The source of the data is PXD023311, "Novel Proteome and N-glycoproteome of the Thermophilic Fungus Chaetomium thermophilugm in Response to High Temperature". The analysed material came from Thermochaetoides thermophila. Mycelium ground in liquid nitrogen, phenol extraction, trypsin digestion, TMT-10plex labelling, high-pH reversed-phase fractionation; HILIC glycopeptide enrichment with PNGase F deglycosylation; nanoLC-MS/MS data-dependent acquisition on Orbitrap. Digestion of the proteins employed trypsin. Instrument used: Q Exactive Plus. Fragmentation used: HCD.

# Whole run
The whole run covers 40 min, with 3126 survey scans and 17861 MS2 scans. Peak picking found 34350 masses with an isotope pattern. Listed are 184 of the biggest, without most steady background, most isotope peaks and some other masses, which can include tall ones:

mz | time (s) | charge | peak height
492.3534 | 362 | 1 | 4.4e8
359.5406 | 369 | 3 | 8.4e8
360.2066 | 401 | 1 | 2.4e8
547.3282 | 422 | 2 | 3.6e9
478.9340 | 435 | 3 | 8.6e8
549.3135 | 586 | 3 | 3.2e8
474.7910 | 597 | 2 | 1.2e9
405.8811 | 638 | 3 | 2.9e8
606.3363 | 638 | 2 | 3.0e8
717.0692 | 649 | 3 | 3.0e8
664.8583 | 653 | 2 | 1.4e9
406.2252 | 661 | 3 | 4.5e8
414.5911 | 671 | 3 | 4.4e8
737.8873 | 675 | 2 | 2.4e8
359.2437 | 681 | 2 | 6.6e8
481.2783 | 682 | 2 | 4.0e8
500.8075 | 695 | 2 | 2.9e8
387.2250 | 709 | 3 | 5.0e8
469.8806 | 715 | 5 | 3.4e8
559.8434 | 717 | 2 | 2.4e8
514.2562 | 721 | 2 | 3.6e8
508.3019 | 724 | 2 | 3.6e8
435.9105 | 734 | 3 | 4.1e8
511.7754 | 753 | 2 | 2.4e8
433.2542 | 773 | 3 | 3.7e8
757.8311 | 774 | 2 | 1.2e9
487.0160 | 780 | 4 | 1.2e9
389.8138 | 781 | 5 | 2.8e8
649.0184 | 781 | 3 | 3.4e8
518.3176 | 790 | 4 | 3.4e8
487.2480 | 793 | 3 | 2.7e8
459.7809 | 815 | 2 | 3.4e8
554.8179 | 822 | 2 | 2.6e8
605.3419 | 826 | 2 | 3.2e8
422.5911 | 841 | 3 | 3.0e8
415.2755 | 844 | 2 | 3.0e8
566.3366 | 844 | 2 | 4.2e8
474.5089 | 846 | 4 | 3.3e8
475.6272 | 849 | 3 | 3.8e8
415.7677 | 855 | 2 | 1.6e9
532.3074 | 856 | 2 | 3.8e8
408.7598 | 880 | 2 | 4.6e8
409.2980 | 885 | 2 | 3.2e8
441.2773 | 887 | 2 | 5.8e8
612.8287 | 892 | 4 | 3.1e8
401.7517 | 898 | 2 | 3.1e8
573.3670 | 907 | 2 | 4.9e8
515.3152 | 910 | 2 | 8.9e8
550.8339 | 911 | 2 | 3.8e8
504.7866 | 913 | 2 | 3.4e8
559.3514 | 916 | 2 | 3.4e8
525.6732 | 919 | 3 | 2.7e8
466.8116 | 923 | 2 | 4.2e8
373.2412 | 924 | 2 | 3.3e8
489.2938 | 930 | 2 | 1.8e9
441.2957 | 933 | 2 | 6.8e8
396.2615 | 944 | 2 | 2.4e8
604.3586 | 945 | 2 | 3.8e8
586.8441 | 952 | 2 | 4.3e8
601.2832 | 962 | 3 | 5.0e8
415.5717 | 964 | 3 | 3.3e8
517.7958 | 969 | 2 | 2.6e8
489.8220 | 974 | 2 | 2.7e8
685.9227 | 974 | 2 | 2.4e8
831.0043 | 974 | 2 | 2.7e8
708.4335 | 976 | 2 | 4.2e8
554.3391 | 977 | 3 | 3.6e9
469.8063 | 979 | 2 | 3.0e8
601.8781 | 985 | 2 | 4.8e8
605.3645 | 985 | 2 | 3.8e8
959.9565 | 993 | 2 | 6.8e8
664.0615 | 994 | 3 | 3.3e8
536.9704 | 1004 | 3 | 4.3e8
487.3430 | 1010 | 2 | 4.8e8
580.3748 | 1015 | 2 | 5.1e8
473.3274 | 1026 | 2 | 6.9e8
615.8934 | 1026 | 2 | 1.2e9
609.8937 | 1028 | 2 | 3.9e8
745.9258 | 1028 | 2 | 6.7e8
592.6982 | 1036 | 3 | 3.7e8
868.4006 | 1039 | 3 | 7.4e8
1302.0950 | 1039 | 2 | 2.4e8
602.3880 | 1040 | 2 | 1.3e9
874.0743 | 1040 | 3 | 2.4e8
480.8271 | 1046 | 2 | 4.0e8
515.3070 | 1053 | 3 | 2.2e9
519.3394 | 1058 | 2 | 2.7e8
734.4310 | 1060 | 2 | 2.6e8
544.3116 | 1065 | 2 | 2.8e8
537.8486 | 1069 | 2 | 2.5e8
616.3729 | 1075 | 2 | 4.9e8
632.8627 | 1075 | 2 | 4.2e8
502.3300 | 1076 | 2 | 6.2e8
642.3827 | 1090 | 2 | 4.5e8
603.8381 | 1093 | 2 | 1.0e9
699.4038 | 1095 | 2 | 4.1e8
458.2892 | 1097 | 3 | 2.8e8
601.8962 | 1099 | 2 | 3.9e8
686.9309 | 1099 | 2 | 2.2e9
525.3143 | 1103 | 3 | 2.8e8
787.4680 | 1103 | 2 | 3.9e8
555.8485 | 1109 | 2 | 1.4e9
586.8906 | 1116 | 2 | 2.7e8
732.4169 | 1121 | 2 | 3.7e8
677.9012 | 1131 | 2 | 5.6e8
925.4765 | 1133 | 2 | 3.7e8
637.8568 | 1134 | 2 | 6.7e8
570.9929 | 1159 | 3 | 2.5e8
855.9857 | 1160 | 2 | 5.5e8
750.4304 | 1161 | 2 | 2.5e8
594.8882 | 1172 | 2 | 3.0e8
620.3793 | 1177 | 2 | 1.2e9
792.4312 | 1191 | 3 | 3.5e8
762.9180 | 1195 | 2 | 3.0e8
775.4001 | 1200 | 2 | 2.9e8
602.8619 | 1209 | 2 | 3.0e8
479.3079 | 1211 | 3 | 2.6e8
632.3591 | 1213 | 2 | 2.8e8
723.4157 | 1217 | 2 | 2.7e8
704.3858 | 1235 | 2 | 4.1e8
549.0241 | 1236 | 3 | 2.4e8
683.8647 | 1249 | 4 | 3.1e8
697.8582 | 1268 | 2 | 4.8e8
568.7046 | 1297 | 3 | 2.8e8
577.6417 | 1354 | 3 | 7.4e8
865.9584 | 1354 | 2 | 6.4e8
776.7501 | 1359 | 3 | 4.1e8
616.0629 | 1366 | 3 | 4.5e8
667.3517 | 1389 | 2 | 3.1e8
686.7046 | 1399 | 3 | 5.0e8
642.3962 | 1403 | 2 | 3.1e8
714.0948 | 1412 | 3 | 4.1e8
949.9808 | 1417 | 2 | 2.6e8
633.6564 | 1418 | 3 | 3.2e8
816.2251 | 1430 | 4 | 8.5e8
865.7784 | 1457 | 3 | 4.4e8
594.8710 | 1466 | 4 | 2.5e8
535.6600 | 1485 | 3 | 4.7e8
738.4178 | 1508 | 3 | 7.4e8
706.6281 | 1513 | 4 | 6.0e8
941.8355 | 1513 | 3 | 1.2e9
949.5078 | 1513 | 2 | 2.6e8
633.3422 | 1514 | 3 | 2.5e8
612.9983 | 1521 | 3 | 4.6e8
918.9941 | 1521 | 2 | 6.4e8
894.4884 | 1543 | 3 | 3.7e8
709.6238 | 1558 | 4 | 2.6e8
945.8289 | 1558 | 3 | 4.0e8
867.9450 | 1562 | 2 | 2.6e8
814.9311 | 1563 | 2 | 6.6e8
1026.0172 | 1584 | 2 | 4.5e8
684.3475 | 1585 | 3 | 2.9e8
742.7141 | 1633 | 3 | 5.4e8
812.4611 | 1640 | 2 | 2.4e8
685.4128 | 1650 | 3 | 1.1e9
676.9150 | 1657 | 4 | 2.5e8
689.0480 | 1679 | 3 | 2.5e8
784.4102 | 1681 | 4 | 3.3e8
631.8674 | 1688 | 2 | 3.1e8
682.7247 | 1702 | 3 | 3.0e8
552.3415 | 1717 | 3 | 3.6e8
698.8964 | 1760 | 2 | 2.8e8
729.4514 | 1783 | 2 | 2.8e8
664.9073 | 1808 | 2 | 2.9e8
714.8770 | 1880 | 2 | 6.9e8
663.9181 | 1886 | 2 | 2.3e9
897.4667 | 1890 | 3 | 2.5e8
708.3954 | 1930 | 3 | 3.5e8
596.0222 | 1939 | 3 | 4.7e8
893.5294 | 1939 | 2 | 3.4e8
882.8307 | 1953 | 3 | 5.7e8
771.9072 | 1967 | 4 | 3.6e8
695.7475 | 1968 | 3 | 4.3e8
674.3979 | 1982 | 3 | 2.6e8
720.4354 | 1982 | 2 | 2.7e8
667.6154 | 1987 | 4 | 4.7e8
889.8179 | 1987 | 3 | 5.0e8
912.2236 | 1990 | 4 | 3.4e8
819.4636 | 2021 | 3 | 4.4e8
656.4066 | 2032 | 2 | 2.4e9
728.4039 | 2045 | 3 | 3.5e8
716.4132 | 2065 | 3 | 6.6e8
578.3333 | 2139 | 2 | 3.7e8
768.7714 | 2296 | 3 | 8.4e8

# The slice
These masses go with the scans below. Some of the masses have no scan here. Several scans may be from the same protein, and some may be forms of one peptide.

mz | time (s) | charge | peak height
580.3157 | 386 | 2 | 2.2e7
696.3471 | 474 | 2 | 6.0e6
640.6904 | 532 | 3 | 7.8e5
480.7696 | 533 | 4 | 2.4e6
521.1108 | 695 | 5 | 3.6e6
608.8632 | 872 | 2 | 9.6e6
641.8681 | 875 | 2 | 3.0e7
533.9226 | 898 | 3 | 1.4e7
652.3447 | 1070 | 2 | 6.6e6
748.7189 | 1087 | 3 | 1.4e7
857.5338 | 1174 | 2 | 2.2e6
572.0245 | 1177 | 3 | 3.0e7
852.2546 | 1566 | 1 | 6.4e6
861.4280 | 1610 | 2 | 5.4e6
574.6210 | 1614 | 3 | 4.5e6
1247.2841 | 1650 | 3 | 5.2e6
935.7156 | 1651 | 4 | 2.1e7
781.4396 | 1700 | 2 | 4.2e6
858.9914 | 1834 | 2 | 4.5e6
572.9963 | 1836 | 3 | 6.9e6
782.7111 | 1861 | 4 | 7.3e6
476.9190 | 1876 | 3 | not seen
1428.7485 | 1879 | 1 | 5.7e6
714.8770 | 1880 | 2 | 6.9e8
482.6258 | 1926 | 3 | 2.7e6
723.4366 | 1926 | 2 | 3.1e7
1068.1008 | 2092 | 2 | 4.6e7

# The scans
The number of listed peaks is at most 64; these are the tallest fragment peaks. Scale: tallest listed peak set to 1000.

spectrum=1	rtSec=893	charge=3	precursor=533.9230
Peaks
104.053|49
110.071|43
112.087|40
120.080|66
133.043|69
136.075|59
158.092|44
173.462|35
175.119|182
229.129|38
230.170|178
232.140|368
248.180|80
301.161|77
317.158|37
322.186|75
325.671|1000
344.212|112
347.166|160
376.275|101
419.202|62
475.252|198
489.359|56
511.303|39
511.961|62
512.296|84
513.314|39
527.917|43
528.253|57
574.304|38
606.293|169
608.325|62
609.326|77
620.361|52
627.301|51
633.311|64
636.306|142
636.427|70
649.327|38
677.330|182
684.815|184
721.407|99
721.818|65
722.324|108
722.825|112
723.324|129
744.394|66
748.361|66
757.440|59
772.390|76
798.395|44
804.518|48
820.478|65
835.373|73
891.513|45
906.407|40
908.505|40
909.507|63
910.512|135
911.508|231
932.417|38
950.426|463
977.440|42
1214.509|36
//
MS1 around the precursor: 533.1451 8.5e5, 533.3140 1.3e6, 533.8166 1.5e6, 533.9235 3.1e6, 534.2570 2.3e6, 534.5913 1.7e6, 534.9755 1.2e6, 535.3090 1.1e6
Marked peaks:
- y1 +R, 175.12
- y2 +G, 232.14
- y3 +N[Deamidated], 347.17
- y5²⁺ +FR, 325.67
- b1 +[TMT6plex]-N, 344.21
- b2 +M, 475.25
- b3 +M, 606.29
- b4 +A, 677.33
- b5 +A, 748.36
- b7 +SD, 950.43
- b9²⁺ +FR, 627.30
- b10²⁺ +N[Deamidated], 684.82
- y1-NH3, 158.09
- y5-NH3, 633.31
- y5-NH3²⁺, 317.16
- y7-NH3, 835.37
- y8-NH3, 906.41
- y9-NH3, 977.44
- b7-H2O, 932.42
- precursor-H2O³⁺, 527.92
- int DFR, 419.20
- imm M, 104.05
- imm R-NH3, 112.09
- imm F, 120.08
- whole tag, 230.17
- precursor-H2O³⁺ iso1, 528.25
Proposed peptide: [TMT6plex]-NMMAASDFRN[Deamidated]GR
Confidence: 0.99

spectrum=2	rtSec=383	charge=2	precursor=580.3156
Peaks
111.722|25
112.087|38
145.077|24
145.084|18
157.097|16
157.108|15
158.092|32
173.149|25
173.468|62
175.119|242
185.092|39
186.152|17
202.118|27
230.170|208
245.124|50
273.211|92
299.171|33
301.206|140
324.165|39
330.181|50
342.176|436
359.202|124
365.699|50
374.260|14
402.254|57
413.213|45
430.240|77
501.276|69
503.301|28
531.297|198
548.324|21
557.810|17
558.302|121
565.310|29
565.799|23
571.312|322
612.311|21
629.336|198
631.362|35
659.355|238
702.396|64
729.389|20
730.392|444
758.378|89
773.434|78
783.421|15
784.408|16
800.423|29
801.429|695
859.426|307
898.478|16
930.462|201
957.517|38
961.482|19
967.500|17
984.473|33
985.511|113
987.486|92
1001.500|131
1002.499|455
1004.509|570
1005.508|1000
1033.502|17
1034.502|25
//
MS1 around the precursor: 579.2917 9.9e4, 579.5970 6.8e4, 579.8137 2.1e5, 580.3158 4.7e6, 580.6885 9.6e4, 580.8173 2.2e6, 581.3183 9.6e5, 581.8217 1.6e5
Marked peaks:
- y1 +R, 175.12
- y3 +NL, 402.25
- y4 +E, 531.30
- y6 +QA, 730.39
- y6²⁺, 365.70
- y7 +E, 859.43
- b1 +[TMT6plex]-A, 301.21
- b3 +EQ, 558.30
- b4 +A, 629.34
- b5 +E, 758.38
- b7 +NL, 985.51
- y1-H2O, 157.11
- y1-NH3, 158.09
- b4-NH3, 612.31
- b7-H2O, 967.50
- a1, 273.21
- a7, 957.52
- precursor-H2O²⁺, 571.31
- imm R-NH3, 112.09
- whole tag, 230.17
Proposed peptide: [TMT6plex]-AEQAENLR
Confidence: 0.60

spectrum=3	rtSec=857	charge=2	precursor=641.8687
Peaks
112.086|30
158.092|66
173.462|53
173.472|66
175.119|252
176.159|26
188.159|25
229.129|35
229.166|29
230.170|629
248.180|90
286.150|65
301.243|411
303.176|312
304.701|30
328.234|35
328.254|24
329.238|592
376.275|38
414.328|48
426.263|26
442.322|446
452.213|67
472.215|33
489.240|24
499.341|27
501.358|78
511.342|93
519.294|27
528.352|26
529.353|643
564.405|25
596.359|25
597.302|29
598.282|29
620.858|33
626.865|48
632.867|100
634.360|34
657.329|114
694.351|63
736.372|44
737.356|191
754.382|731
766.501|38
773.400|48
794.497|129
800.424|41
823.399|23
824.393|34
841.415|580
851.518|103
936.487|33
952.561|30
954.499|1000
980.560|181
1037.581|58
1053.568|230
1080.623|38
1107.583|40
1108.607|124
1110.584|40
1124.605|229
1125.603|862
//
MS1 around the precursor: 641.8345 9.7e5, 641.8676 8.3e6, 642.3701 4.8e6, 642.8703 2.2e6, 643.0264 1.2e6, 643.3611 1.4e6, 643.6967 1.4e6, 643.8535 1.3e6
Marked peaks:
- y1 +R, 175.12
- y3 +GA, 303.18
- y5 +GE, 489.24
- y7 +PA, 657.33
- y8 +P, 754.38
- y9 +S, 841.42
- y10 +L, 954.50
- b1 +[TMT6plex]-V, 329.24
- b2 +L, 442.32
- b3 +S, 529.35
- b6 +PPA, 794.50
- b7 +G, 851.52
- b8 +E, 980.56
- b9 +G, 1037.58
- y1-NH3, 158.09
- y2-NH3, 229.13
- y3-NH3, 286.15
- y5-NH3, 472.22
- y8-H2O, 736.37
- y8-NH3, 737.36
- y9-H2O, 823.40
- y9-NH3, 824.39
- y10-H2O, 936.49
- b3-H2O, 511.34
- a1, 301.24
- a2, 414.33
- a3, 501.36
- a6, 766.50
- a8, 952.56
- precursor-H2O²⁺, 632.87
- int PPAGE, 452.21
- imm R-NH3, 112.09
- whole tag, 230.17
Proposed peptide: [TMT6plex]-VLSPPAGEGAR
Confidence: 0.99

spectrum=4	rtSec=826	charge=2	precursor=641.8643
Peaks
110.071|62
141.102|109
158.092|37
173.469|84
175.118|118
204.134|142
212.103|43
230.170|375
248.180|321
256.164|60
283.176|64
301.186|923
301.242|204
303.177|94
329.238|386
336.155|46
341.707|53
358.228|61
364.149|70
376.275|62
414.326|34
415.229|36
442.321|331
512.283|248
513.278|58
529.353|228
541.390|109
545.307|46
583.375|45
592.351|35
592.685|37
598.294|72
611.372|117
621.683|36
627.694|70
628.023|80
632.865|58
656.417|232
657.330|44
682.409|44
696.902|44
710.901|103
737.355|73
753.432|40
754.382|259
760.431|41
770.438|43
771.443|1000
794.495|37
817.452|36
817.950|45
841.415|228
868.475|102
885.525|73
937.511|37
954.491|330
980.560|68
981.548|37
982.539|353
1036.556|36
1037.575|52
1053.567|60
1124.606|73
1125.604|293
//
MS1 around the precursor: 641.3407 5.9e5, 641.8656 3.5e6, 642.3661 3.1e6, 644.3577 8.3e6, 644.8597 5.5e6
Same precursor as scan 3. Recurring here: scan 3's b8, b9, y1, y3, y7, y8, y9 and y10.
Marked peaks:
- y1 +R, 175.12
- y3 +GA, 303.18
- y7, 657.33
- y8 +P, 754.38
- y9 +S, 841.42
- y10 +L, 954.49
- b1 +[TMT6plex]-V, 329.24
- b2 +L, 442.32
- b3 +S, 529.35
- b6 +PPA, 794.50
- b8 +GE, 980.56
- b9 +G, 1037.58
- y1-NH3, 158.09
- y8-NH3, 737.36
- a1, 301.24
- a2, 414.33
- precursor-H2O²⁺, 632.87
- whole tag, 230.17
Proposed peptide: [TMT6plex]-VLSPPAGEGAR
Confidence: 0.90

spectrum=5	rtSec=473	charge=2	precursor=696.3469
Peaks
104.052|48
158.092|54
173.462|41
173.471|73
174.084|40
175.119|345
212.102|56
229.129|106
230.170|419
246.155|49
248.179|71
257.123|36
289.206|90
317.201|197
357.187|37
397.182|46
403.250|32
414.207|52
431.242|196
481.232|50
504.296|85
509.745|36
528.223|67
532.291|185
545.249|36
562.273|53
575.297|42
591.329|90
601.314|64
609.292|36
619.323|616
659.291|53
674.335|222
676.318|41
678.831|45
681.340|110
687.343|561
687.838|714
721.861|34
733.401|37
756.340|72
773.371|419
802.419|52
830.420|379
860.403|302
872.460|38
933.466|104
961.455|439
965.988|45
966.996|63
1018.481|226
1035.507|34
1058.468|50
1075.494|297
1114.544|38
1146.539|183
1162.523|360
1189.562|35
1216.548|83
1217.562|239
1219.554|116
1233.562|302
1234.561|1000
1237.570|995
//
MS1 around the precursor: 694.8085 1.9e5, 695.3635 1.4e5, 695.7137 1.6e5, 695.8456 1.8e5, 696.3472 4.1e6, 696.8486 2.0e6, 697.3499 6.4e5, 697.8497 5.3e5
Marked peaks:
- y1 +R, 175.12
- y2 +A, 246.16
- y5 +MGQ, 562.27
- y6 +N, 676.32
- y7 +P, 773.37
- y8 +S, 860.40
- y9²⁺ +T, 481.23
- y10 +N, 1075.49
- b1 +[TMT6plex]-S, 317.20
- b2 +N, 431.24
- b3 +T, 532.29
- b4 +S, 619.32
- b6 +PN, 830.42
- b7 +M, 961.46
- b8 +G, 1018.48
- b9 +Q, 1146.54
- y1-NH3, 158.09
- y2-NH3, 229.13
- y3-NH3, 357.19
- y4-NH3, 414.21
- y5-NH3, 545.25
- y6-NH3, 659.29
- y7-NH3, 756.34
- y10-NH3, 1058.47
- b4-H2O, 601.31
- a1, 289.21
- a2, 403.25
- a3, 504.30
- a4, 591.33
- a6, 802.42
- a7, 933.47
- precursor-H2O²⁺, 687.34
- precursor-NH3²⁺, 687.84
- int PN, 212.10
- int GQA, 257.12
- int PNMGQ, 528.22
- imm M, 104.05
- whole tag, 230.17
Proposed peptide: [TMT6plex]-SNTSPNMGQAR
Confidence: 0.99

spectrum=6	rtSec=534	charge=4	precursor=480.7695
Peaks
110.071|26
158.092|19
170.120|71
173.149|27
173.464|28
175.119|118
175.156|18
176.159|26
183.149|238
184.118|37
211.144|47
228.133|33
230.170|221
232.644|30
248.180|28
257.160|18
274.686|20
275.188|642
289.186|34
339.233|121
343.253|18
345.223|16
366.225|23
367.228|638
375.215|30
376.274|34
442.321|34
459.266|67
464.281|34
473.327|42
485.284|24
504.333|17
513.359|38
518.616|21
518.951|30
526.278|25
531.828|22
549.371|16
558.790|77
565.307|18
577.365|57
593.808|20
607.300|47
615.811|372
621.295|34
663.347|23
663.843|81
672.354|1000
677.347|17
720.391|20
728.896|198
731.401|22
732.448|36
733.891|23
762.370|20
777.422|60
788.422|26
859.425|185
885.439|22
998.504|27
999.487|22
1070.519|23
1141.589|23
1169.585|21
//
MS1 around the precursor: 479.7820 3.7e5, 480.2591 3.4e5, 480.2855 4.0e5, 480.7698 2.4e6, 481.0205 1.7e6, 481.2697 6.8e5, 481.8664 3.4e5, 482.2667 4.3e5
Marked peaks:
- y1 +R, 175.12
- y3 +AV, 345.22
- y4 +N, 459.27
- y7 +SSE, 762.37
- y8 +P, 859.43
- y10²⁺ +TR, 558.79
- y11²⁺ +N, 615.81
- y12²⁺ +L, 672.35
- y13²⁺ +I, 728.90
- y14²⁺ +P, 777.42
- y14³⁺, 518.62
- b1 +[TMT6plex]-H, 367.23
- b1²⁺, 184.12
- b2 +P, 464.28
- b2²⁺, 232.64
- b3 +I, 577.37
- b3²⁺, 289.19
- b11²⁺, 731.40
- b12²⁺ +N, 788.42
- y1-NH3, 158.09
- y2-NH3, 257.16
- y9-NH3, 998.50
- y11-NH3²⁺, 607.30
- y12-H2O²⁺, 663.35
- y12-NH3²⁺, 663.84
- a1, 339.23
- a3, 549.37
- int PI-CO, 183.15
- int PI, 211.14
- int LN, 228.13
- int LNTR, 485.28
- imm H, 110.07
- whole tag, 230.17
- y14³⁺ iso1, 518.95
Proposed peptide: [TMT6plex]-HPILNTRPSSENAVR
Confidence: 0.99

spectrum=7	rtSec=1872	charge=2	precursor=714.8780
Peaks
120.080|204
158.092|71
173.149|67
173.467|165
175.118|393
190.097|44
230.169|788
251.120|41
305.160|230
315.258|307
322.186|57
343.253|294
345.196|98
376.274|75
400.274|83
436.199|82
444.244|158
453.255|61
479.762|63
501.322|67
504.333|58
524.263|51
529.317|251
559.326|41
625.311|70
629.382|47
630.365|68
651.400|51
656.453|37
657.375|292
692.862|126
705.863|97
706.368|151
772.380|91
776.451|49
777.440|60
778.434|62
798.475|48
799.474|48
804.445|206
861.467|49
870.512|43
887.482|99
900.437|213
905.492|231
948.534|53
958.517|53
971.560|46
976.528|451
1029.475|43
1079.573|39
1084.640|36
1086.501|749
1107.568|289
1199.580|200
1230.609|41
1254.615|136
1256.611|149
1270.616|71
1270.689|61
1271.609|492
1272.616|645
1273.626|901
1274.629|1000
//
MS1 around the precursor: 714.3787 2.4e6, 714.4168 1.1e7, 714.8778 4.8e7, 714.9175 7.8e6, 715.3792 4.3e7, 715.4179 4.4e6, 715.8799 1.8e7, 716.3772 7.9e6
Marked peaks:
- y1 +R, 175.12
- y2 +F, 322.19
- y4 +AM, 524.26
- y5 +T, 625.31
- y6 +F, 772.38
- y7 +Q, 900.44
- y8 +E, 1029.48
- y9 +G, 1086.50
- b1 +[TMT6plex]-I, 343.25
- b2 +G, 400.27
- b3 +E, 529.32
- b4 +Q, 657.38
- b5 +F, 804.45
- b6 +T, 905.49
- b7 +A, 976.53
- b8 +M, 1107.57
- y1-NH3, 158.09
- y2-NH3, 305.16
- y3-NH3, 436.20
- b6-H2O, 887.48
- b7-H2O, 958.52
- a1, 315.26
- a3, 501.32
- a4, 629.38
- a5, 776.45
- a7, 948.53
- a8, 1079.57
- precursor-NH3²⁺, 706.37
- imm F, 120.08
- whole tag, 230.17
Proposed peptide: [TMT6plex]-IGEQFTAMFR
Confidence: 0.99

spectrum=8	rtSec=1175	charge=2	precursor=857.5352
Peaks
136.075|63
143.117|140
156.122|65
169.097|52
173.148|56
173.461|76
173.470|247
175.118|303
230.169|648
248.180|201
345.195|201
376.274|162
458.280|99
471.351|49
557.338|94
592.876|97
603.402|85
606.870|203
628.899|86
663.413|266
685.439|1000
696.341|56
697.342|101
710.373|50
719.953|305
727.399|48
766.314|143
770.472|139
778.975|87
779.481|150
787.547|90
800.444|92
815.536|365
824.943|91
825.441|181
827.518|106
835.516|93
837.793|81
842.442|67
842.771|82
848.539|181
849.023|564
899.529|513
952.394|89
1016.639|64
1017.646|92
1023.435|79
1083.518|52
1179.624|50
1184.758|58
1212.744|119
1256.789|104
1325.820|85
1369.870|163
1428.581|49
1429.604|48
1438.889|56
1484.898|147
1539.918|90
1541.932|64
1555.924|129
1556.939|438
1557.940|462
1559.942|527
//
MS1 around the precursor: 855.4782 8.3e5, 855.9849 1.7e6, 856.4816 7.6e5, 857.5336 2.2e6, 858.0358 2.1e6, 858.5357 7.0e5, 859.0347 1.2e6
Marked peaks:
- y1 +R, 175.12
- y8, 899.53
- y9 +K[TMT6plex], 1256.79
- y9²⁺, 628.90
- y10 +I, 1369.87
- y10²⁺, 685.44
- b1 +[TMT6plex]-D, 345.20
- b2 +I, 458.28
- b3 +K[TMT6plex], 815.54
- b6²⁺ +PSN, 557.34
- b7 +V, 1212.74
- b7²⁺, 606.87
- b8 +L, 1325.82
- b8²⁺, 663.41
- b9 +L, 1438.89
- b9²⁺, 719.95
- b10²⁺ +T, 770.47
- a3, 787.55
- precursor-NH3²⁺, 849.02
- int IK[TMT6plex], 471.35
- whole tag, 230.17
Proposed peptide: [TMT6plex]-DIK[TMT6plex]PSNVLLTR
Confidence: 0.99

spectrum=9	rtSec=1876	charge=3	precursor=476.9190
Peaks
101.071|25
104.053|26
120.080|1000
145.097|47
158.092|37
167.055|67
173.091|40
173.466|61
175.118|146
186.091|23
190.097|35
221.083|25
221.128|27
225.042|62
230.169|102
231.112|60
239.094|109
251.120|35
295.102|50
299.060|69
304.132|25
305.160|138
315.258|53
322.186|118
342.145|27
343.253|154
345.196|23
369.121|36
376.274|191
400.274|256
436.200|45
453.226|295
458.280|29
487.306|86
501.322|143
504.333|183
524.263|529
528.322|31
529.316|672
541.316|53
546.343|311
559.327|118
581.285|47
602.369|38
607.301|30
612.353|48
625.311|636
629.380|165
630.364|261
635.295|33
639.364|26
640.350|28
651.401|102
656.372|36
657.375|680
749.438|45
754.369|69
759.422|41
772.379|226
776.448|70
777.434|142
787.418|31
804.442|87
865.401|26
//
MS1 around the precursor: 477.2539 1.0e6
The same neutral mass as scan 7, in a different charge state and at about the same time. The peaks in common include that scan's b3, b4, b5, y1, y2, y4, y5 and y6.
Marked peaks:
- y1 +R, 175.12
- y2 +F, 322.19
- y3 +M, 453.23
- y4 +A, 524.26
- y5 +T, 625.31
- y6 +F, 772.38
- b1 +[TMT6plex]-I, 343.25
- b2 +G, 400.27
- b3 +E, 529.32
- b4 +Q, 657.38
- b5 +F, 804.44
- y1-NH3, 158.09
- y2-NH3, 305.16
- y3-NH3, 436.20
- y5-H2O, 607.30
- y6-H2O, 754.37
- b4-H2O, 639.36
- b4-NH3, 640.35
- b5-NH3, 787.42
- a1, 315.26
- a3, 501.32
- a4, 629.38
- a5, 776.45
- int TA-CO, 145.10
- int TA, 173.09
- int TAM, 304.13
- imm Q, 101.07
- imm M, 104.05
- imm F, 120.08
- whole tag, 230.17
Proposed peptide: [TMT6plex]-IGEQFTAMFR
Confidence: 0.99

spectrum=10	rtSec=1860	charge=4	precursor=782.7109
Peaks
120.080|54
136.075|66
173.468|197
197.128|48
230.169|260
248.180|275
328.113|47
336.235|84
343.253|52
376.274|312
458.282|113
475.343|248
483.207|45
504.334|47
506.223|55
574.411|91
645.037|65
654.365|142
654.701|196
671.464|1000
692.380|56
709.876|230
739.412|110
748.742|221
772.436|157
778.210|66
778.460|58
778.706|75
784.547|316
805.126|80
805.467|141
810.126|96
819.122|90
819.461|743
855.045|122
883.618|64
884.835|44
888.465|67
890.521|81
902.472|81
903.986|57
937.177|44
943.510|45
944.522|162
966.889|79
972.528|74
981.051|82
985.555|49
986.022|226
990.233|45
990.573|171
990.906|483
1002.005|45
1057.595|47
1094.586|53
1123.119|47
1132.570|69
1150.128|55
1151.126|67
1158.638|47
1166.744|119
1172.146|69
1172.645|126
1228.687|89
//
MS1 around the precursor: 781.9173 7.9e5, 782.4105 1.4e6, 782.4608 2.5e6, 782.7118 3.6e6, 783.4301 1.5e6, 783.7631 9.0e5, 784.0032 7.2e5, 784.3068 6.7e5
Marked peaks:
- y1 +K[TMT6plex], 376.27
- y2 +V, 475.34
- y3 +V, 574.41
- y4 +P, 671.46
- y4²⁺, 336.24
- y5 +L, 784.55
- y6 +V, 883.62
- y8 +PW, 1166.74
- y11²⁺ +NAK[TMT6plex], 855.05
- y20³⁺, 890.52
- b1 +[TMT6plex]-I, 343.25
- b2 +D, 458.28
- b11²⁺, 709.88
- b14²⁺ +NAK[TMT6plex], 981.05
- b14³⁺, 654.37
- b16³⁺ +PW, 748.74
- b17²⁺ +V, 1172.15
- b18²⁺ +L, 1228.69
- b18³⁺, 819.46
- b20³⁺ +PV, 884.84
- b14-NH3²⁺, 972.53
- precursor-NH3⁴⁺, 778.21
- int PV, 197.13
- imm Y, 136.08
- whole tag, 230.17
- b14³⁺ iso1, 654.70
- precursor-NH3⁴⁺ iso1, 778.46
- precursor-NH3⁴⁺ iso2, 778.71
- b17²⁺ iso1, 1172.65
Proposed peptide: [TMT6plex]-IDLGIGAYRDDNAK[TMT6plex]PWVLPVVK[TMT6plex] as its M+1 isotope
Confidence: 0.90

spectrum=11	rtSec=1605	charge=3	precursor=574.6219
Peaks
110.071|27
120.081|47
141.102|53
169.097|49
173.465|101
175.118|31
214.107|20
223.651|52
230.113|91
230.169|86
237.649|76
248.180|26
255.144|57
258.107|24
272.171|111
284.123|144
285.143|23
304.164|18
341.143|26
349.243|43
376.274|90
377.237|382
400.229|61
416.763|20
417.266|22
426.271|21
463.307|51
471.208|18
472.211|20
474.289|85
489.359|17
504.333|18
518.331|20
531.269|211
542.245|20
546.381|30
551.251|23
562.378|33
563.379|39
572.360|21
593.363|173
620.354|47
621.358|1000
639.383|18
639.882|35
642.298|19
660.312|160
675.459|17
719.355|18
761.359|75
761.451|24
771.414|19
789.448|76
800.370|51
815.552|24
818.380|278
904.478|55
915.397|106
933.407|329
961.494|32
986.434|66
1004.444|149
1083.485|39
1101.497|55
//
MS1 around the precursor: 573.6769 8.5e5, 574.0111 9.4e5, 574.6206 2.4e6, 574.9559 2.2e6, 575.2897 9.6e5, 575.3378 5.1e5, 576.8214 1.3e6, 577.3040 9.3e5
Marked peaks:
- y1 +R, 175.12
- y2 +P, 272.17
- y3 +Q, 400.23
- y4 +M, 531.27
- y5 +E, 660.31
- y6 +T, 761.36
- y7 +G, 818.38
- y8 +D, 933.41
- y9 +A, 1004.44
- y10 +P, 1101.50
- y10²⁺, 551.25
- b1 +[TMT6plex]-F, 377.24
- b2 +P, 474.29
- b3 +F, 621.36
- b5 +PA, 789.45
- b6 +D, 904.48
- b7 +G, 961.49
- y2-NH3, 255.14
- y5-H2O, 642.30
- y7-H2O, 800.37
- y8-H2O, 915.40
- y9-H2O, 986.43
- y10-H2O, 1083.49
- y10-H2O²⁺, 542.25
- a1, 349.24
- a3, 593.36
- a5, 761.45
- int PA-CO, 141.10
- int PA, 169.10
- int PAD, 284.12
- int PADG, 341.14
- imm F, 120.08
- whole tag, 230.17
Proposed peptide: [TMT6plex]-FPFPADGTEMQPR
Confidence: 0.99

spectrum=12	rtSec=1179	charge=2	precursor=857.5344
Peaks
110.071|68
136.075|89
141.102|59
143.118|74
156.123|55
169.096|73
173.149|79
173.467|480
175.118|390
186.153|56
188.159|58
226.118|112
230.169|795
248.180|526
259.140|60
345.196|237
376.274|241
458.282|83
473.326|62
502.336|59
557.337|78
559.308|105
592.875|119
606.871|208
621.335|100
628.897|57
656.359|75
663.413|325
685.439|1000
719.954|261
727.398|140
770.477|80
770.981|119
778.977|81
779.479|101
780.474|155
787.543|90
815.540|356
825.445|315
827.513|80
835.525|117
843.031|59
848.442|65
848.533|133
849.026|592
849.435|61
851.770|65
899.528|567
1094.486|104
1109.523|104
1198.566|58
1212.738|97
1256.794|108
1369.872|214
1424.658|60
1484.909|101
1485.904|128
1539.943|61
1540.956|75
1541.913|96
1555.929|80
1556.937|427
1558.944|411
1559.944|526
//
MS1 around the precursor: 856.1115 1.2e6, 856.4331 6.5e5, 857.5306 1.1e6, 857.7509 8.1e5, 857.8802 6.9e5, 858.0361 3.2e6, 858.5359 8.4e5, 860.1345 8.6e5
Same precursor as scan 8 and at about the same time. Shared peaks include that scan's b9²⁺, b10²⁺, y1, y8, y9, y9²⁺, y10 and y10²⁺.
Marked peaks:
- y1 +R, 175.12
- y4 +LLT, 502.34
- y8, 899.53
- y9 +K[TMT6plex], 1256.79
- y9²⁺, 628.90
- y10 +I, 1369.87
- y10²⁺, 685.44
- b1 +[TMT6plex]-D, 345.20
- b2 +I, 458.28
- b3 +K[TMT6plex], 815.54
- b6²⁺ +PSN, 557.34
- b7 +V, 1212.74
- b7²⁺, 606.87
- b8²⁺ +L, 663.41
- b9²⁺ +L, 719.95
- b10 +T, 1539.94
- b10²⁺, 770.48
- y2-NH3, 259.14
- a3, 787.54
- precursor-H2O²⁺, 848.53
- precursor-NH3²⁺, 849.03
- whole tag, 230.17
- b10²⁺ iso1, 770.98
- b10 iso1, 1540.96
Proposed peptide: [TMT6plex]-DIK[TMT6plex]PSNVLLTR
Confidence: 0.99

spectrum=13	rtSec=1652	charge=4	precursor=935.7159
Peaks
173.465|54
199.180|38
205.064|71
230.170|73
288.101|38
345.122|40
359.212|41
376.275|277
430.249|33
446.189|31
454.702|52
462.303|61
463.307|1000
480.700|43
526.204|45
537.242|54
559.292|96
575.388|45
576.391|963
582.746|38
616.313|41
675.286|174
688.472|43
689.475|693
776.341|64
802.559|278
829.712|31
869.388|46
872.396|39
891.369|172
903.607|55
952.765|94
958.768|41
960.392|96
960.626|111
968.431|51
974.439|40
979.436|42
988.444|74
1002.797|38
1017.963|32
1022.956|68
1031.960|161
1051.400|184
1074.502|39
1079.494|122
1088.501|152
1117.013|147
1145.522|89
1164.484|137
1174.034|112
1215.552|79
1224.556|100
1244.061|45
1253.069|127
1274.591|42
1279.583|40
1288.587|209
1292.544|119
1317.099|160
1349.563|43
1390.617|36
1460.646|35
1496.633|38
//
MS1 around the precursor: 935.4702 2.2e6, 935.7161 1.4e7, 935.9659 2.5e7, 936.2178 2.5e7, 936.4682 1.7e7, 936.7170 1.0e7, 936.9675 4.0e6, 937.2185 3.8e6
Marked peaks:
- y1 +K[TMT6plex], 376.28
- y2 +S, 463.31
- y3 +I, 576.39
- y4 +L, 689.48
- y5 +L, 802.56
- y6 +T, 903.61
- y7 +G, 960.63
- b1 +[TMT6plex]-E, 359.21
- b2 +A, 430.25
- b3 +E, 559.29
- b4 +G, 616.31
- b5 +C[Carbamidomethyl], 776.34
- b6 +D, 891.37
- b7 +C[Carbamidomethyl], 1051.40
- b8 +L, 1164.48
- b9 +Q, 1292.54
- b10 +G, 1349.56
- b11 +F, 1496.63
- b15²⁺, 988.44
- b16²⁺ +S, 1031.96
- b17²⁺ +L, 1088.50
- b18²⁺ +G, 1117.01
- b19²⁺ +G, 1145.52
- b20²⁺ +G, 1174.03
- b21²⁺ +T, 1224.56
- b22²⁺ +G, 1253.07
- b23²⁺ +A, 1288.59
- b24²⁺ +G, 1317.10
- b25²⁺ +M[Oxidation], 1390.62
- b15-H2O²⁺, 979.44
- b16-H2O²⁺, 1022.96
- b17-H2O²⁺, 1079.49
- b21-H2O²⁺, 1215.55
- b22-H2O²⁺, 1244.06
- b23-H2O²⁺, 1279.58
- b27-H2O²⁺, 1460.65
- int GM[Oxidation], 205.06
- whole tag, 230.17
Proposed peptide: [TMT6plex]-EAEGC[Carbamidomethyl]DC[Carbamidomethyl]LQGFQITHSLGGGTGAGM[Oxidation]GTLLISK[TMT6plex]
Confidence: 0.99

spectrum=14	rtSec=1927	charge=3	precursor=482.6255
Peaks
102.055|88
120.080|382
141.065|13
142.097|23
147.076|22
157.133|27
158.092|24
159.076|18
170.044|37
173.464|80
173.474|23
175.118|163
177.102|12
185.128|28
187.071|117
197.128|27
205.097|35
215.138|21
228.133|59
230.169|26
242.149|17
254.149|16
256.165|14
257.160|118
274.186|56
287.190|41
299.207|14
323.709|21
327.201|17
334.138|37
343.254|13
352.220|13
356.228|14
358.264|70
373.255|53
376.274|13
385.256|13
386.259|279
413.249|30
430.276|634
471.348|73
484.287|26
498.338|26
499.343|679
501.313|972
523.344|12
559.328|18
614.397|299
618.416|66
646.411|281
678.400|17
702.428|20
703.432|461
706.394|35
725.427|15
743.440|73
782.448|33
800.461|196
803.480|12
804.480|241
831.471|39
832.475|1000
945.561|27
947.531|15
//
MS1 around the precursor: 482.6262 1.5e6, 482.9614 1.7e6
Marked peaks:
- y1 +R, 175.12
- y2 +V, 274.19
- y3 +V, 373.26
- y4 +G, 430.28
- y5 +A, 501.31
- y6 +I, 614.40
- y7 +E, 743.44
- y8 +G, 800.46
- y9 +F, 947.53
- b1 +[TMT6plex]-G, 287.19
- b2 +V, 386.26
- b3 +L, 499.34
- b4 +F, 646.41
- b5 +G, 703.43
- b6 +E, 832.48
- b7 +I, 945.56
- y1-NH3, 158.09
- y2-NH3, 257.16
- y3-NH3, 356.23
- y4-NH3, 413.25
- y5-NH3, 484.29
- y7-H2O, 725.43
- y8-H2O, 782.45
- a2, 358.26
- a3, 471.35
- a4, 618.42
- a6, 804.48
- int IA-CO, 157.13
- int GE-CO, 159.08
- int FG-CO, 177.10
- int IA, 185.13
- int GE, 187.07
- int FG, 205.10
- int AGV, 228.13
- int IAG, 242.15
- int GVV, 256.17
- int AGVV, 327.20
- int FGE, 334.14
- imm E, 102.06
- imm F, 120.08
- whole tag, 230.17
Proposed peptide: [TMT6plex]-GVLFGEIAGVVR
Confidence: 0.99

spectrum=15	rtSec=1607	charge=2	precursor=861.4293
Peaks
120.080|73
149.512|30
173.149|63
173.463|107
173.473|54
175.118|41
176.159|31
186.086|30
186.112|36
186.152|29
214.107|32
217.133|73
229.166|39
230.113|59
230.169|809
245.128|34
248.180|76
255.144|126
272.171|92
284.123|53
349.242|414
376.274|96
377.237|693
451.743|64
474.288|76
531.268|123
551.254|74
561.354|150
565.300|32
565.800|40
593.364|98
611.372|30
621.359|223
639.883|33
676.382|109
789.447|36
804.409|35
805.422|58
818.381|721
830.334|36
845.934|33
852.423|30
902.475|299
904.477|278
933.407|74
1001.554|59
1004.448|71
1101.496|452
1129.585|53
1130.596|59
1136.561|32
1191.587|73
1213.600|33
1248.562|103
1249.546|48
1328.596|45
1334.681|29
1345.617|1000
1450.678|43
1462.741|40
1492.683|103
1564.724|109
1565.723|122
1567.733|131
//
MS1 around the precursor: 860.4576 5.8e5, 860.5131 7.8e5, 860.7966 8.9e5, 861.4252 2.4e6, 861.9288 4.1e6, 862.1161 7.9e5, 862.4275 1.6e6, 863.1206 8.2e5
The same neutral mass as scan 11, in a different charge state and at about the same time. The peaks in common include that scan's y1, y2, y4, y7, y8, y9, y10 and y10²⁺.
Marked peaks:
- y1 +R, 175.12
- y2 +P, 272.17
- y4 +MQ, 531.27
- y7 +GTE, 818.38
- y8 +D, 933.41
- y9 +A, 1004.45
- y10 +P, 1101.50
- y10²⁺, 551.25
- y11 +F, 1248.56
- y12 +P, 1345.62
- b1 +[TMT6plex]-F, 377.24
- b2 +P, 474.29
- b3 +F, 621.36
- b5 +PA, 789.45
- b6 +D, 904.48
- b9 +GTE, 1191.59
- b11 +MQ, 1450.68
- y2-NH3, 255.14
- y12-NH3, 1328.60
- a1, 349.24
- a3, 593.36
- precursor-H2O²⁺, 852.42
- int PF-CO, 217.13
- int PF, 245.13
- int PAD, 284.12
- imm F, 120.08
- whole tag, 230.17
Proposed peptide: [TMT6plex]-FPFPADGTEMQPR
Confidence: 0.99

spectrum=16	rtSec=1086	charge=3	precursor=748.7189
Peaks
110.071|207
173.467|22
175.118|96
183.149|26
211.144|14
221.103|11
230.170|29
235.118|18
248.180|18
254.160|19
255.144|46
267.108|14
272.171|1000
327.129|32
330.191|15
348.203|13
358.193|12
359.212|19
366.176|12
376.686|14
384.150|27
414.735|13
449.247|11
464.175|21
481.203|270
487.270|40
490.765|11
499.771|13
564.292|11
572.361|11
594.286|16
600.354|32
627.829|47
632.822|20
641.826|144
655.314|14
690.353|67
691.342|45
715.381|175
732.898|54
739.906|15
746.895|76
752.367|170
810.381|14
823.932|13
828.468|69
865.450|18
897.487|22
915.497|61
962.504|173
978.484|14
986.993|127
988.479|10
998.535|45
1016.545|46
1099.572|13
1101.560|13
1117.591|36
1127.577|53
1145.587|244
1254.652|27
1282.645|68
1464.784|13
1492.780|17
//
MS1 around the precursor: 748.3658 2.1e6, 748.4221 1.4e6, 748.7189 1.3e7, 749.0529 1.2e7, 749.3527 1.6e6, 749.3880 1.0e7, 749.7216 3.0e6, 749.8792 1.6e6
Marked peaks:
- y1 +R, 175.12
- y2 +P, 272.17
- y6, 655.31
- y7 +P, 752.37
- y7²⁺, 376.69
- y8 +L, 865.45
- y9 +P, 962.50
- y10 +H, 1099.57
- b1 +[TMT6plex]-E, 359.21
- b2 +Q, 487.27
- b3 +I, 600.35
- b4 +D, 715.38
- b5 +L, 828.47
- b6 +S, 915.50
- b7 +T, 1016.55
- b8 +E, 1145.59
- b9 +H, 1282.65
- b9²⁺, 641.83
- b10²⁺ +P, 690.35
- b11 +L, 1492.78
- b11²⁺, 746.90
- b13²⁺ +PG, 823.93
- b16²⁺ +PND, 986.99
- y2-H2O, 254.16
- y2-NH3, 255.14
- b6-H2O, 897.49
- b7-H2O, 998.54
- b8-H2O, 1127.58
- b9-H2O²⁺, 632.82
- b16-NH3²⁺, 978.48
- a3, 572.36
- a8, 1117.59
- a9, 1254.65
- a11, 1464.78
- int PL-CO, 183.15
- int PL, 211.14
- int HP, 235.12
- int EH, 267.11
- int PND, 327.13
- int HPL, 348.20
- int PGPN, 366.18
- int GPND, 384.15
- int PGPND, 481.20
- imm H, 110.07
- whole tag, 230.17
Proposed peptide: [TMT6plex]-EQIDLSTEHPLPGPNDPR
Confidence: 0.99

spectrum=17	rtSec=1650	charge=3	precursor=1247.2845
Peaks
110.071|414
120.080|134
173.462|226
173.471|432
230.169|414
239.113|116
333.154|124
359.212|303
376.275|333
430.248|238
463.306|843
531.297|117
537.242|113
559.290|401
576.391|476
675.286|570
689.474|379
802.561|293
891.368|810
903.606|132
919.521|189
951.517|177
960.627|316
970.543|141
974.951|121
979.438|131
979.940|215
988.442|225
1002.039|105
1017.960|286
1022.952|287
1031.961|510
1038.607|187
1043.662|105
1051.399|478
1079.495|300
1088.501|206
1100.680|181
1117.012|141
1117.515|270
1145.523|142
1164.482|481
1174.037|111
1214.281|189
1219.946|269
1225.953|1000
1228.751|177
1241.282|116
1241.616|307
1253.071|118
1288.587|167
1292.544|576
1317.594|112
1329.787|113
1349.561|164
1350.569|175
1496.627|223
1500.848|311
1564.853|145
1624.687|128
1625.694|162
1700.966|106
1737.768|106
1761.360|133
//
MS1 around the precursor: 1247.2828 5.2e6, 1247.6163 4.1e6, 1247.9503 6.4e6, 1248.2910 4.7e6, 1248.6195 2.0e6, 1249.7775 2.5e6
Same neutral mass as scan 13, at another charge and at about the same time. The peaks in common include scan 13's b23²⁺, y1, y2, y3, y4, y5, y6 and y7.
Marked peaks:
- y1 +K[TMT6plex], 376.28
- y2 +S, 463.31
- y3 +I, 576.39
- y4 +L, 689.47
- y5 +L, 802.56
- y6 +T, 903.61
- y7 +G, 960.63
- y15, 1564.85
- y18²⁺ +HSL, 951.52
- y19²⁺ +T, 1002.04
- b1 +[TMT6plex]-E, 359.21
- b2 +A, 430.25
- b3 +E, 559.29
- b6 +GC[Carbamidomethyl]D, 891.37
- b7 +C[Carbamidomethyl], 1051.40
- b8 +L, 1164.48
- b9 +Q, 1292.54
- b10 +G, 1349.56
- b11 +F, 1496.63
- b12 +Q, 1624.69
- b13 +I, 1737.77
- b15²⁺ +TH, 988.44
- b16²⁺ +S, 1031.96
- b17²⁺ +L, 1088.50
- b18²⁺ +G, 1117.01
- b19²⁺ +G, 1145.52
- b20²⁺ +G, 1174.04
- b22²⁺ +TG, 1253.07
- b23²⁺ +A, 1288.59
- y8-CH4SO, 1043.66
- y9-CH4SO, 1100.68
- y12-CH4SO, 1329.79
- y15-CH4SO, 1500.85
- y17-CH4SO, 1700.97
- y18-CH4SO²⁺, 919.52
- b15-H2O²⁺, 979.44
- b16-H2O²⁺, 1022.95
- b17-H2O²⁺, 1079.50
- a3, 531.30
- precursor-CH4SO³⁺, 1225.95
- precursor-H2O³⁺, 1241.28
- precursor-NH3³⁺, 1241.62
- int TH, 239.11
- int QGF, 333.15
- imm H, 110.07
- imm F, 120.08
- whole tag, 230.17
- b15-H2O²⁺ iso1, 979.94
- b18²⁺ iso1, 1117.52
- b10 iso1, 1350.57
- b12 iso1, 1625.69
Proposed peptide: [TMT6plex]-EAEGC[Carbamidomethyl]DC[Carbamidomethyl]LQGFQITHSLGGGTGAGM[Oxidation]GTLLISK[TMT6plex]
Confidence: 0.99

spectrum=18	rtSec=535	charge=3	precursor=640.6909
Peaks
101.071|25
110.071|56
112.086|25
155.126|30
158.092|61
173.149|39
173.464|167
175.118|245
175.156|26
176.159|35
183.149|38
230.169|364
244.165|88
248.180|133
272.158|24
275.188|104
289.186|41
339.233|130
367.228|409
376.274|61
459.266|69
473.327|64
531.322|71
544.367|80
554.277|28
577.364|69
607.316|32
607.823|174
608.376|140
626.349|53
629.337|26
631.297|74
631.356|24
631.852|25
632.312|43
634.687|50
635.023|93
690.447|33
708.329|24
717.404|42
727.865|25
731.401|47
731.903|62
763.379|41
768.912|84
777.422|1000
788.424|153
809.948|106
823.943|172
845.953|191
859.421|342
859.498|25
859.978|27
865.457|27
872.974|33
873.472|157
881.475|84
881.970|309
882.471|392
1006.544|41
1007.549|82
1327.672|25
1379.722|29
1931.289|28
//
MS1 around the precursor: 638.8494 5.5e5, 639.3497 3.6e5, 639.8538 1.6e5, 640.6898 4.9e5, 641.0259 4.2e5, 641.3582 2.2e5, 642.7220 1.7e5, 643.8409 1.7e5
The same neutral mass as scan 6, at another charge and at about the same time. Recurring here: that scan's b3, b3²⁺, b11²⁺, b12²⁺, y1, y4, y8 and y14²⁺.
Marked peaks:
- y1 +R, 175.12
- y4 +NAV, 459.27
- y8, 859.42
- y14²⁺, 777.42
- b1 +[TMT6plex]-H, 367.23
- b3 +PI, 577.36
- b3²⁺, 289.19
- b4 +L, 690.45
- b7²⁺ +NTR, 531.32
- b11²⁺, 731.40
- b12²⁺ +N, 788.42
- b13²⁺ +A, 823.94
- b14²⁺ +V, 873.47
- y1-NH3, 158.09
- y14-NH3²⁺, 768.91
- a1, 339.23
- precursor-H2O³⁺, 634.69
- imm H, 110.07
- imm R-NH3, 112.09
- whole tag, 230.17
- precursor-H2O³⁺ iso1, 635.02
- b11²⁺ iso1, 731.90
Proposed peptide: [TMT6plex]-HPILNTRPSSENAVR
Confidence: 0.99

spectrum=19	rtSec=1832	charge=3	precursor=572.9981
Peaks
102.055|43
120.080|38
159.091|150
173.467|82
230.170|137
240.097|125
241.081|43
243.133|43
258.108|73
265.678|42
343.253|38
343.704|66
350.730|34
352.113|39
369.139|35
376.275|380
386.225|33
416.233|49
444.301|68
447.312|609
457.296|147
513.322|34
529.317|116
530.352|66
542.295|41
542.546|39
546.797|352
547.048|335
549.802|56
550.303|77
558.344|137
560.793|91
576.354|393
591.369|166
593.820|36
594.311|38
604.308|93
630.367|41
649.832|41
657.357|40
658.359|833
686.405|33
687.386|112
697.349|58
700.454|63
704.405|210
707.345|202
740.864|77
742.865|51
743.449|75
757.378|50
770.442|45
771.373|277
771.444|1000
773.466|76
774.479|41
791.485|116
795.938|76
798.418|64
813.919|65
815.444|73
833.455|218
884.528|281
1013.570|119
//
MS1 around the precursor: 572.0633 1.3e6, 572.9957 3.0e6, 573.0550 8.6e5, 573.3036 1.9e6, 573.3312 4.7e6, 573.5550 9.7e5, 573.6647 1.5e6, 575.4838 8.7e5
Marked peaks:
- y1 +K[TMT6plex], 376.28
- y2 +A, 447.31
- y3 +E, 576.35
- y5 +EQ, 833.46
- b2 +[TMT6plex]-DA, 416.23
- b3 +L, 529.32
- b4 +E, 658.36
- b5 +L, 771.44
- b6 +I, 884.53
- b7 +E, 1013.57
- y3-H2O, 558.34
- y4-H2O, 686.41
- y4-NH3, 687.39
- y4-H2O²⁺, 343.70
- y5-H2O, 815.44
- a4, 630.37
- a5, 743.45
- int EQ-H2O, 240.10
- int LE, 243.13
- int EQ, 258.11
- imm E, 102.06
- whole tag, 230.17
Proposed peptide: [TMT6plex]-DALELIEQEAK[TMT6plex]
Confidence: 0.99

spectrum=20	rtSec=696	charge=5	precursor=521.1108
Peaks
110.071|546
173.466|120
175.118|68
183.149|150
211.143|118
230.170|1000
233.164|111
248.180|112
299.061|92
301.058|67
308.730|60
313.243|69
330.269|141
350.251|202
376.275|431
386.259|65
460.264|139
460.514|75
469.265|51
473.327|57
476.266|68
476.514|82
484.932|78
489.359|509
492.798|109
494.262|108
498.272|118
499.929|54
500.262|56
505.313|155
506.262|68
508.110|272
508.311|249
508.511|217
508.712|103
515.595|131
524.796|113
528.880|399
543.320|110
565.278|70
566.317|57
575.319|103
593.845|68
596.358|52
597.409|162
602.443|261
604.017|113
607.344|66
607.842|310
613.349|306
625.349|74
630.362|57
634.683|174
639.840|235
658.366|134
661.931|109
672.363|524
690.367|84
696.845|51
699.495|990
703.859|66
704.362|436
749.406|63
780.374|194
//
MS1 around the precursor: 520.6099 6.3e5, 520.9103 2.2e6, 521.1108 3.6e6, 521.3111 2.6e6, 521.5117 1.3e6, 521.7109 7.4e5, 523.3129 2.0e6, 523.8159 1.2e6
Marked peaks:
- y1 +K[TMT6plex], 376.28
- y2 +L, 489.36
- y3 +L, 602.44
- y4 +P, 699.50
- y4²⁺, 350.25
- y5²⁺ +K[TMT6plex], 528.88
- y6²⁺ +H, 597.41
- y7²⁺ +E, 661.93
- b5²⁺, 524.80
- b6²⁺ +T, 575.32
- b7²⁺ +E, 639.84
- b8²⁺ +E, 704.36
- b9³⁺ +H, 515.60
- b10³⁺ +K[TMT6plex], 634.68
- b6-H2O²⁺, 566.32
- precursor-CH4SO⁵⁺, 508.11
- int PL-CO, 183.15
- int PL, 211.14
- imm H, 110.07
- whole tag, 230.17
- precursor-CH4SO⁵⁺ iso1, 508.31
- precursor-CH4SO⁵⁺ iso2, 508.51
- precursor-CH4SO⁵⁺ iso3, 508.71
Proposed peptide: [TMT6plex]-M[Oxidation]K[TMT6plex]EGQTEEHK[TMT6plex]PLLK[TMT6plex] as its M+1 isotope
Confidence: 0.99

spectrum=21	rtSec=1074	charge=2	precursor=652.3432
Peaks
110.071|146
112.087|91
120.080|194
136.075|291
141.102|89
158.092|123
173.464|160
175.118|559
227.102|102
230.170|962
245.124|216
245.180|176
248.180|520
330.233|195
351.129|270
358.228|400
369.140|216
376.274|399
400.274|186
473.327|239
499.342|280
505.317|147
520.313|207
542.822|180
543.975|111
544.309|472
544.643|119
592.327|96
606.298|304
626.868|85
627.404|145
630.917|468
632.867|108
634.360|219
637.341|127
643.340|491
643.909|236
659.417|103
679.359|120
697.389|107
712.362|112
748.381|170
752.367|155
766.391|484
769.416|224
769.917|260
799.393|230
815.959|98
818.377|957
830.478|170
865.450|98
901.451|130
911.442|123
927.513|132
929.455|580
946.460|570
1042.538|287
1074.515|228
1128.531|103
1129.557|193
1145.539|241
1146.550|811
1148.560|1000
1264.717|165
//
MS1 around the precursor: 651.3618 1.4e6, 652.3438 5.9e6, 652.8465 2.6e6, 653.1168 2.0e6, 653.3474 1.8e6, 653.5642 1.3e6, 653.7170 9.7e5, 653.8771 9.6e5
Marked peaks:
- y1 +R, 175.12
- y6, 712.36
- y7 +S, 799.39
- y8 +F, 946.46
- b1 +[TMT6plex]-Q, 358.23
- b3 +FS, 592.33
- b4 +S, 679.36
- b5 +S, 766.39
- b6 +Y, 929.46
- b7 +L, 1042.54
- y1-NH3, 158.09
- y2-NH3, 245.12
- b5-H2O, 748.38
- b6-H2O, 911.44
- a1, 330.23
- precursor-H2O²⁺, 643.34
- imm R-NH3, 112.09
- imm F, 120.08
- imm Y, 136.08
- whole tag, 230.17
Proposed peptide: [TMT6plex]-QFSSSYLSR
Confidence: 0.99

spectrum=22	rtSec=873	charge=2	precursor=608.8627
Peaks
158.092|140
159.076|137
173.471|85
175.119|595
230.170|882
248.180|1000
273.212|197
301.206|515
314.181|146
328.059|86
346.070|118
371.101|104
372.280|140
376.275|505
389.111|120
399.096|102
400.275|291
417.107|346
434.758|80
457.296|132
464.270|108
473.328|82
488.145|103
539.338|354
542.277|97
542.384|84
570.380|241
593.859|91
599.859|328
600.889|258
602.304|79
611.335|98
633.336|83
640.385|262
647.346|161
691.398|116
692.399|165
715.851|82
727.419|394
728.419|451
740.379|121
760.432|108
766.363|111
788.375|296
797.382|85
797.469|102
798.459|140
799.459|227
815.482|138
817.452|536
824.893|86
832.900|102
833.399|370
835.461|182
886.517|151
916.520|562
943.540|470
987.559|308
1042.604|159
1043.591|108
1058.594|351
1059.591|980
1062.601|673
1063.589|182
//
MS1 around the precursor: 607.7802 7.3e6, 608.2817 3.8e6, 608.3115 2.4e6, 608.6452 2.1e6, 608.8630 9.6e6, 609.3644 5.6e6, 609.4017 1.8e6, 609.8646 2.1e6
Marked peaks:
- y1 +R, 175.12
- y7, 647.35
- y8 +L, 760.43
- y9 +G, 817.45
- y10 +V, 916.52
- b1 +[TMT6plex]-A, 301.21
- b2 +V, 400.28
- b3 +G, 457.30
- b4 +L, 570.38
- b7 +ASS, 815.48
- b8 +A, 886.52
- b9 +G, 943.54
- b10 +V, 1042.60
- y1-NH3, 158.09
- y3-NH3, 314.18
- b7-H2O, 797.47
- a1, 273.21
- a2, 372.28
- a4, 542.38
- precursor-H2O²⁺, 599.86
- whole tag, 230.17
Proposed peptide: [TMT6plex]-AVGLASSAGVR
Confidence: 0.99

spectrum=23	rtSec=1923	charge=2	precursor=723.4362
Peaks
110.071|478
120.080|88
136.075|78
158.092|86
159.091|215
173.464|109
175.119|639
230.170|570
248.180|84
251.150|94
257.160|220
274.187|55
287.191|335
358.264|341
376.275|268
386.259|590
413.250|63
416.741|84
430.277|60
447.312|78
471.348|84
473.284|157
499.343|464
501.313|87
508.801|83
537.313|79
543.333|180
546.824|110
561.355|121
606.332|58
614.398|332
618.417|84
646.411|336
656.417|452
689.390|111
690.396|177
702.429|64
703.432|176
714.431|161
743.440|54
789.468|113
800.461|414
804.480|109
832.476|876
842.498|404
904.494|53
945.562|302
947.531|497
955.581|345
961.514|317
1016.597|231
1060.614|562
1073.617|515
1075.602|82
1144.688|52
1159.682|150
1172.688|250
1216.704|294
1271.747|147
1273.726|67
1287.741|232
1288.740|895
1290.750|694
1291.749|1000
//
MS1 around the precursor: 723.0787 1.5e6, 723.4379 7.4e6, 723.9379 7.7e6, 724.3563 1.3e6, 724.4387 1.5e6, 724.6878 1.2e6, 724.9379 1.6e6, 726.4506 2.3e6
The same neutral mass as scan 14, at another charge and at about the same time. Recurring here: that scan's y1, y2, y4, y5, y6, y7, y8 and y9.
Marked peaks:
- y1 +R, 175.12
- y2 +V, 274.19
- y4 +GV, 430.28
- y5 +A, 501.31
- y6 +I, 614.40
- y7 +E, 743.44
- y8 +G, 800.46
- y9 +F, 947.53
- y10 +L, 1060.61
- y11 +V, 1159.68
- b1 +[TMT6plex]-G, 287.19
- b2 +V, 386.26
- b3 +L, 499.34
- b4 +F, 646.41
- b5 +G, 703.43
- b6 +E, 832.48
- b7 +I, 945.56
- b8 +A, 1016.60
- b9 +G, 1073.62
- b10 +V, 1172.69
- b11 +V, 1271.75
- y1-NH3, 158.09
- y2-NH3, 257.16
- y4-NH3, 413.25
- a2, 358.26
- a3, 471.35
- a4, 618.42
- a6, 804.48
- a10, 1144.69
- precursor-H2O²⁺, 714.43
- imm F, 120.08
- whole tag, 230.17
Proposed peptide: [TMT6plex]-GVLFGEIAGVVR
Confidence: 0.99

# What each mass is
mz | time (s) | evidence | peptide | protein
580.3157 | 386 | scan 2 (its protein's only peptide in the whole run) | [TMT6plex]-AEQAENLR (uncertain) | Uncharacterized protein (G0SBN6), if the peptide is right (rests on one peptide)
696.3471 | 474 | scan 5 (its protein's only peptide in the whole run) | [TMT6plex]-SNTSPNMGQAR | Putative sporulation-related protein (G0SAT6) (rests on one peptide)
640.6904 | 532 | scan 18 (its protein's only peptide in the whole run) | [TMT6plex]-HPILNTRPSSENAVR | Hydroxyacyl-thioester dehydratase-like protein (G0S4H8) (rests on one peptide)
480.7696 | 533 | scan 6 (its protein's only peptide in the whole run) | [TMT6plex]-HPILNTRPSSENAVR | Hydroxyacyl-thioester dehydratase-like protein (G0S4H8) (rests on one peptide)
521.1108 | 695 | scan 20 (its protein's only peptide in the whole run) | [TMT6plex]-M[Oxidation]K[TMT6plex]EGQTEEHK[TMT6plex]PLLK[TMT6plex] as its M+1 isotope | TOG domain-containing protein (G0RZM7) (rests on one peptide)
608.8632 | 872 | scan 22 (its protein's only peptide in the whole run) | [TMT6plex]-AVGLASSAGVR | FAD-binding FR-type domain-containing protein (G0SGU8) (rests on one peptide)
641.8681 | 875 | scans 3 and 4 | [TMT6plex]-VLSPPAGEGAR | Fe2OG dioxygenase domain-containing protein (G0SCS9)
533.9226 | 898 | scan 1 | [TMT6plex]-NMMAASDFRN[Deamidated]GR | Tubulin beta chain (G0SA54)
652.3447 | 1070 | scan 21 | [TMT6plex]-QFSSSYLSR | KRT9 of Homo sapiens (or a close relative), a contaminant
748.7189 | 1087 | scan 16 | [TMT6plex]-EQIDLSTEHPLPGPNDPR | Fe2OG dioxygenase domain-containing protein (G0SCS9)
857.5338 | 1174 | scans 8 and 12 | [TMT6plex]-DIK[TMT6plex]PSNVLLTR | Protein kinase domain-containing protein (G0SHN5)
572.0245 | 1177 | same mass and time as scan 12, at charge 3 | [TMT6plex]-DIK[TMT6plex]PSNVLLTR | Protein kinase domain-containing protein (G0SHN5)
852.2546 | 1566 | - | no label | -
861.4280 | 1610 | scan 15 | [TMT6plex]-FPFPADGTEMQPR | Protein kinase domain-containing protein (G0SHN5)
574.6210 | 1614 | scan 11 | [TMT6plex]-FPFPADGTEMQPR | Protein kinase domain-containing protein (G0SHN5)
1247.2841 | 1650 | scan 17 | [TMT6plex]-EAEGC[Carbamidomethyl]DC[Carbamidomethyl]LQGFQITHSLGGGTGAGM[Oxidation]GTLLISK[TMT6plex] | Tubulin beta chain (G0SA54)
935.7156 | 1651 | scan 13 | [TMT6plex]-EAEGC[Carbamidomethyl]DC[Carbamidomethyl]LQGFQITHSLGGGTGAGM[Oxidation]GTLLISK[TMT6plex] | Tubulin beta chain (G0SA54)
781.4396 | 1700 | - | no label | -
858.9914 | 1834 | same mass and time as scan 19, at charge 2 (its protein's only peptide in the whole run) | [TMT6plex]-DALELIEQEAK[TMT6plex] | J domain-containing protein (G0S5S7) (rests on one peptide)
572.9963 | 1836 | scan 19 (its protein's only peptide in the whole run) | [TMT6plex]-DALELIEQEAK[TMT6plex] | J domain-containing protein (G0S5S7) (rests on one peptide)
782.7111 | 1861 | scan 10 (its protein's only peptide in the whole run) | [TMT6plex]-IDLGIGAYRDDNAK[TMT6plex]PWVLPVVK[TMT6plex] as its M+1 isotope | Aspartate aminotransferase (G0S4M3) (rests on one peptide)
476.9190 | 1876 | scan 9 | [TMT6plex]-IGEQFTAMFR | Tubulin beta chain (G0SA54)
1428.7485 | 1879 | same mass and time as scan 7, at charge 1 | [TMT6plex]-IGEQFTAMFR | Tubulin beta chain (G0SA54)
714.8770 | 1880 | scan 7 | [TMT6plex]-IGEQFTAMFR | Tubulin beta chain (G0SA54)
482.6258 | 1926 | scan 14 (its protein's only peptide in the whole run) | [TMT6plex]-GVLFGEIAGVVR | Guanine nucleotide-exchange factor SEC12 (G0S5B7) (rests on one peptide)
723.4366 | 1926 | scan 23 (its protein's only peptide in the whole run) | [TMT6plex]-GVLFGEIAGVVR | Guanine nucleotide-exchange factor SEC12 (G0S5B7) (rests on one peptide)
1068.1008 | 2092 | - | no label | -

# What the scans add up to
- Scans 1, 7, 9, 13 and 17: 3 peptides of Tubulin beta chain (CTHT_0041050, G0SA54, Chaetomium thermophilum). These scans cover residues 123-154, 298-309 and 381-390 of its 447 residues.
- Scans 3, 4 and 16: 2 peptides of Fe2OG dioxygenase domain-containing protein (CTHT_0058300, G0SCS9, Chaetomium thermophilum). These scans cover residues 97-114 and 263-273 of its 390 residues.
- Scans 8, 11, 12 and 15: 2 peptides of Protein kinase domain-containing protein (CTHT_0070670, G0SHN5, Chaetomium thermophilum). These scans cover residues 343-353 and 415-427 of its 686 residues.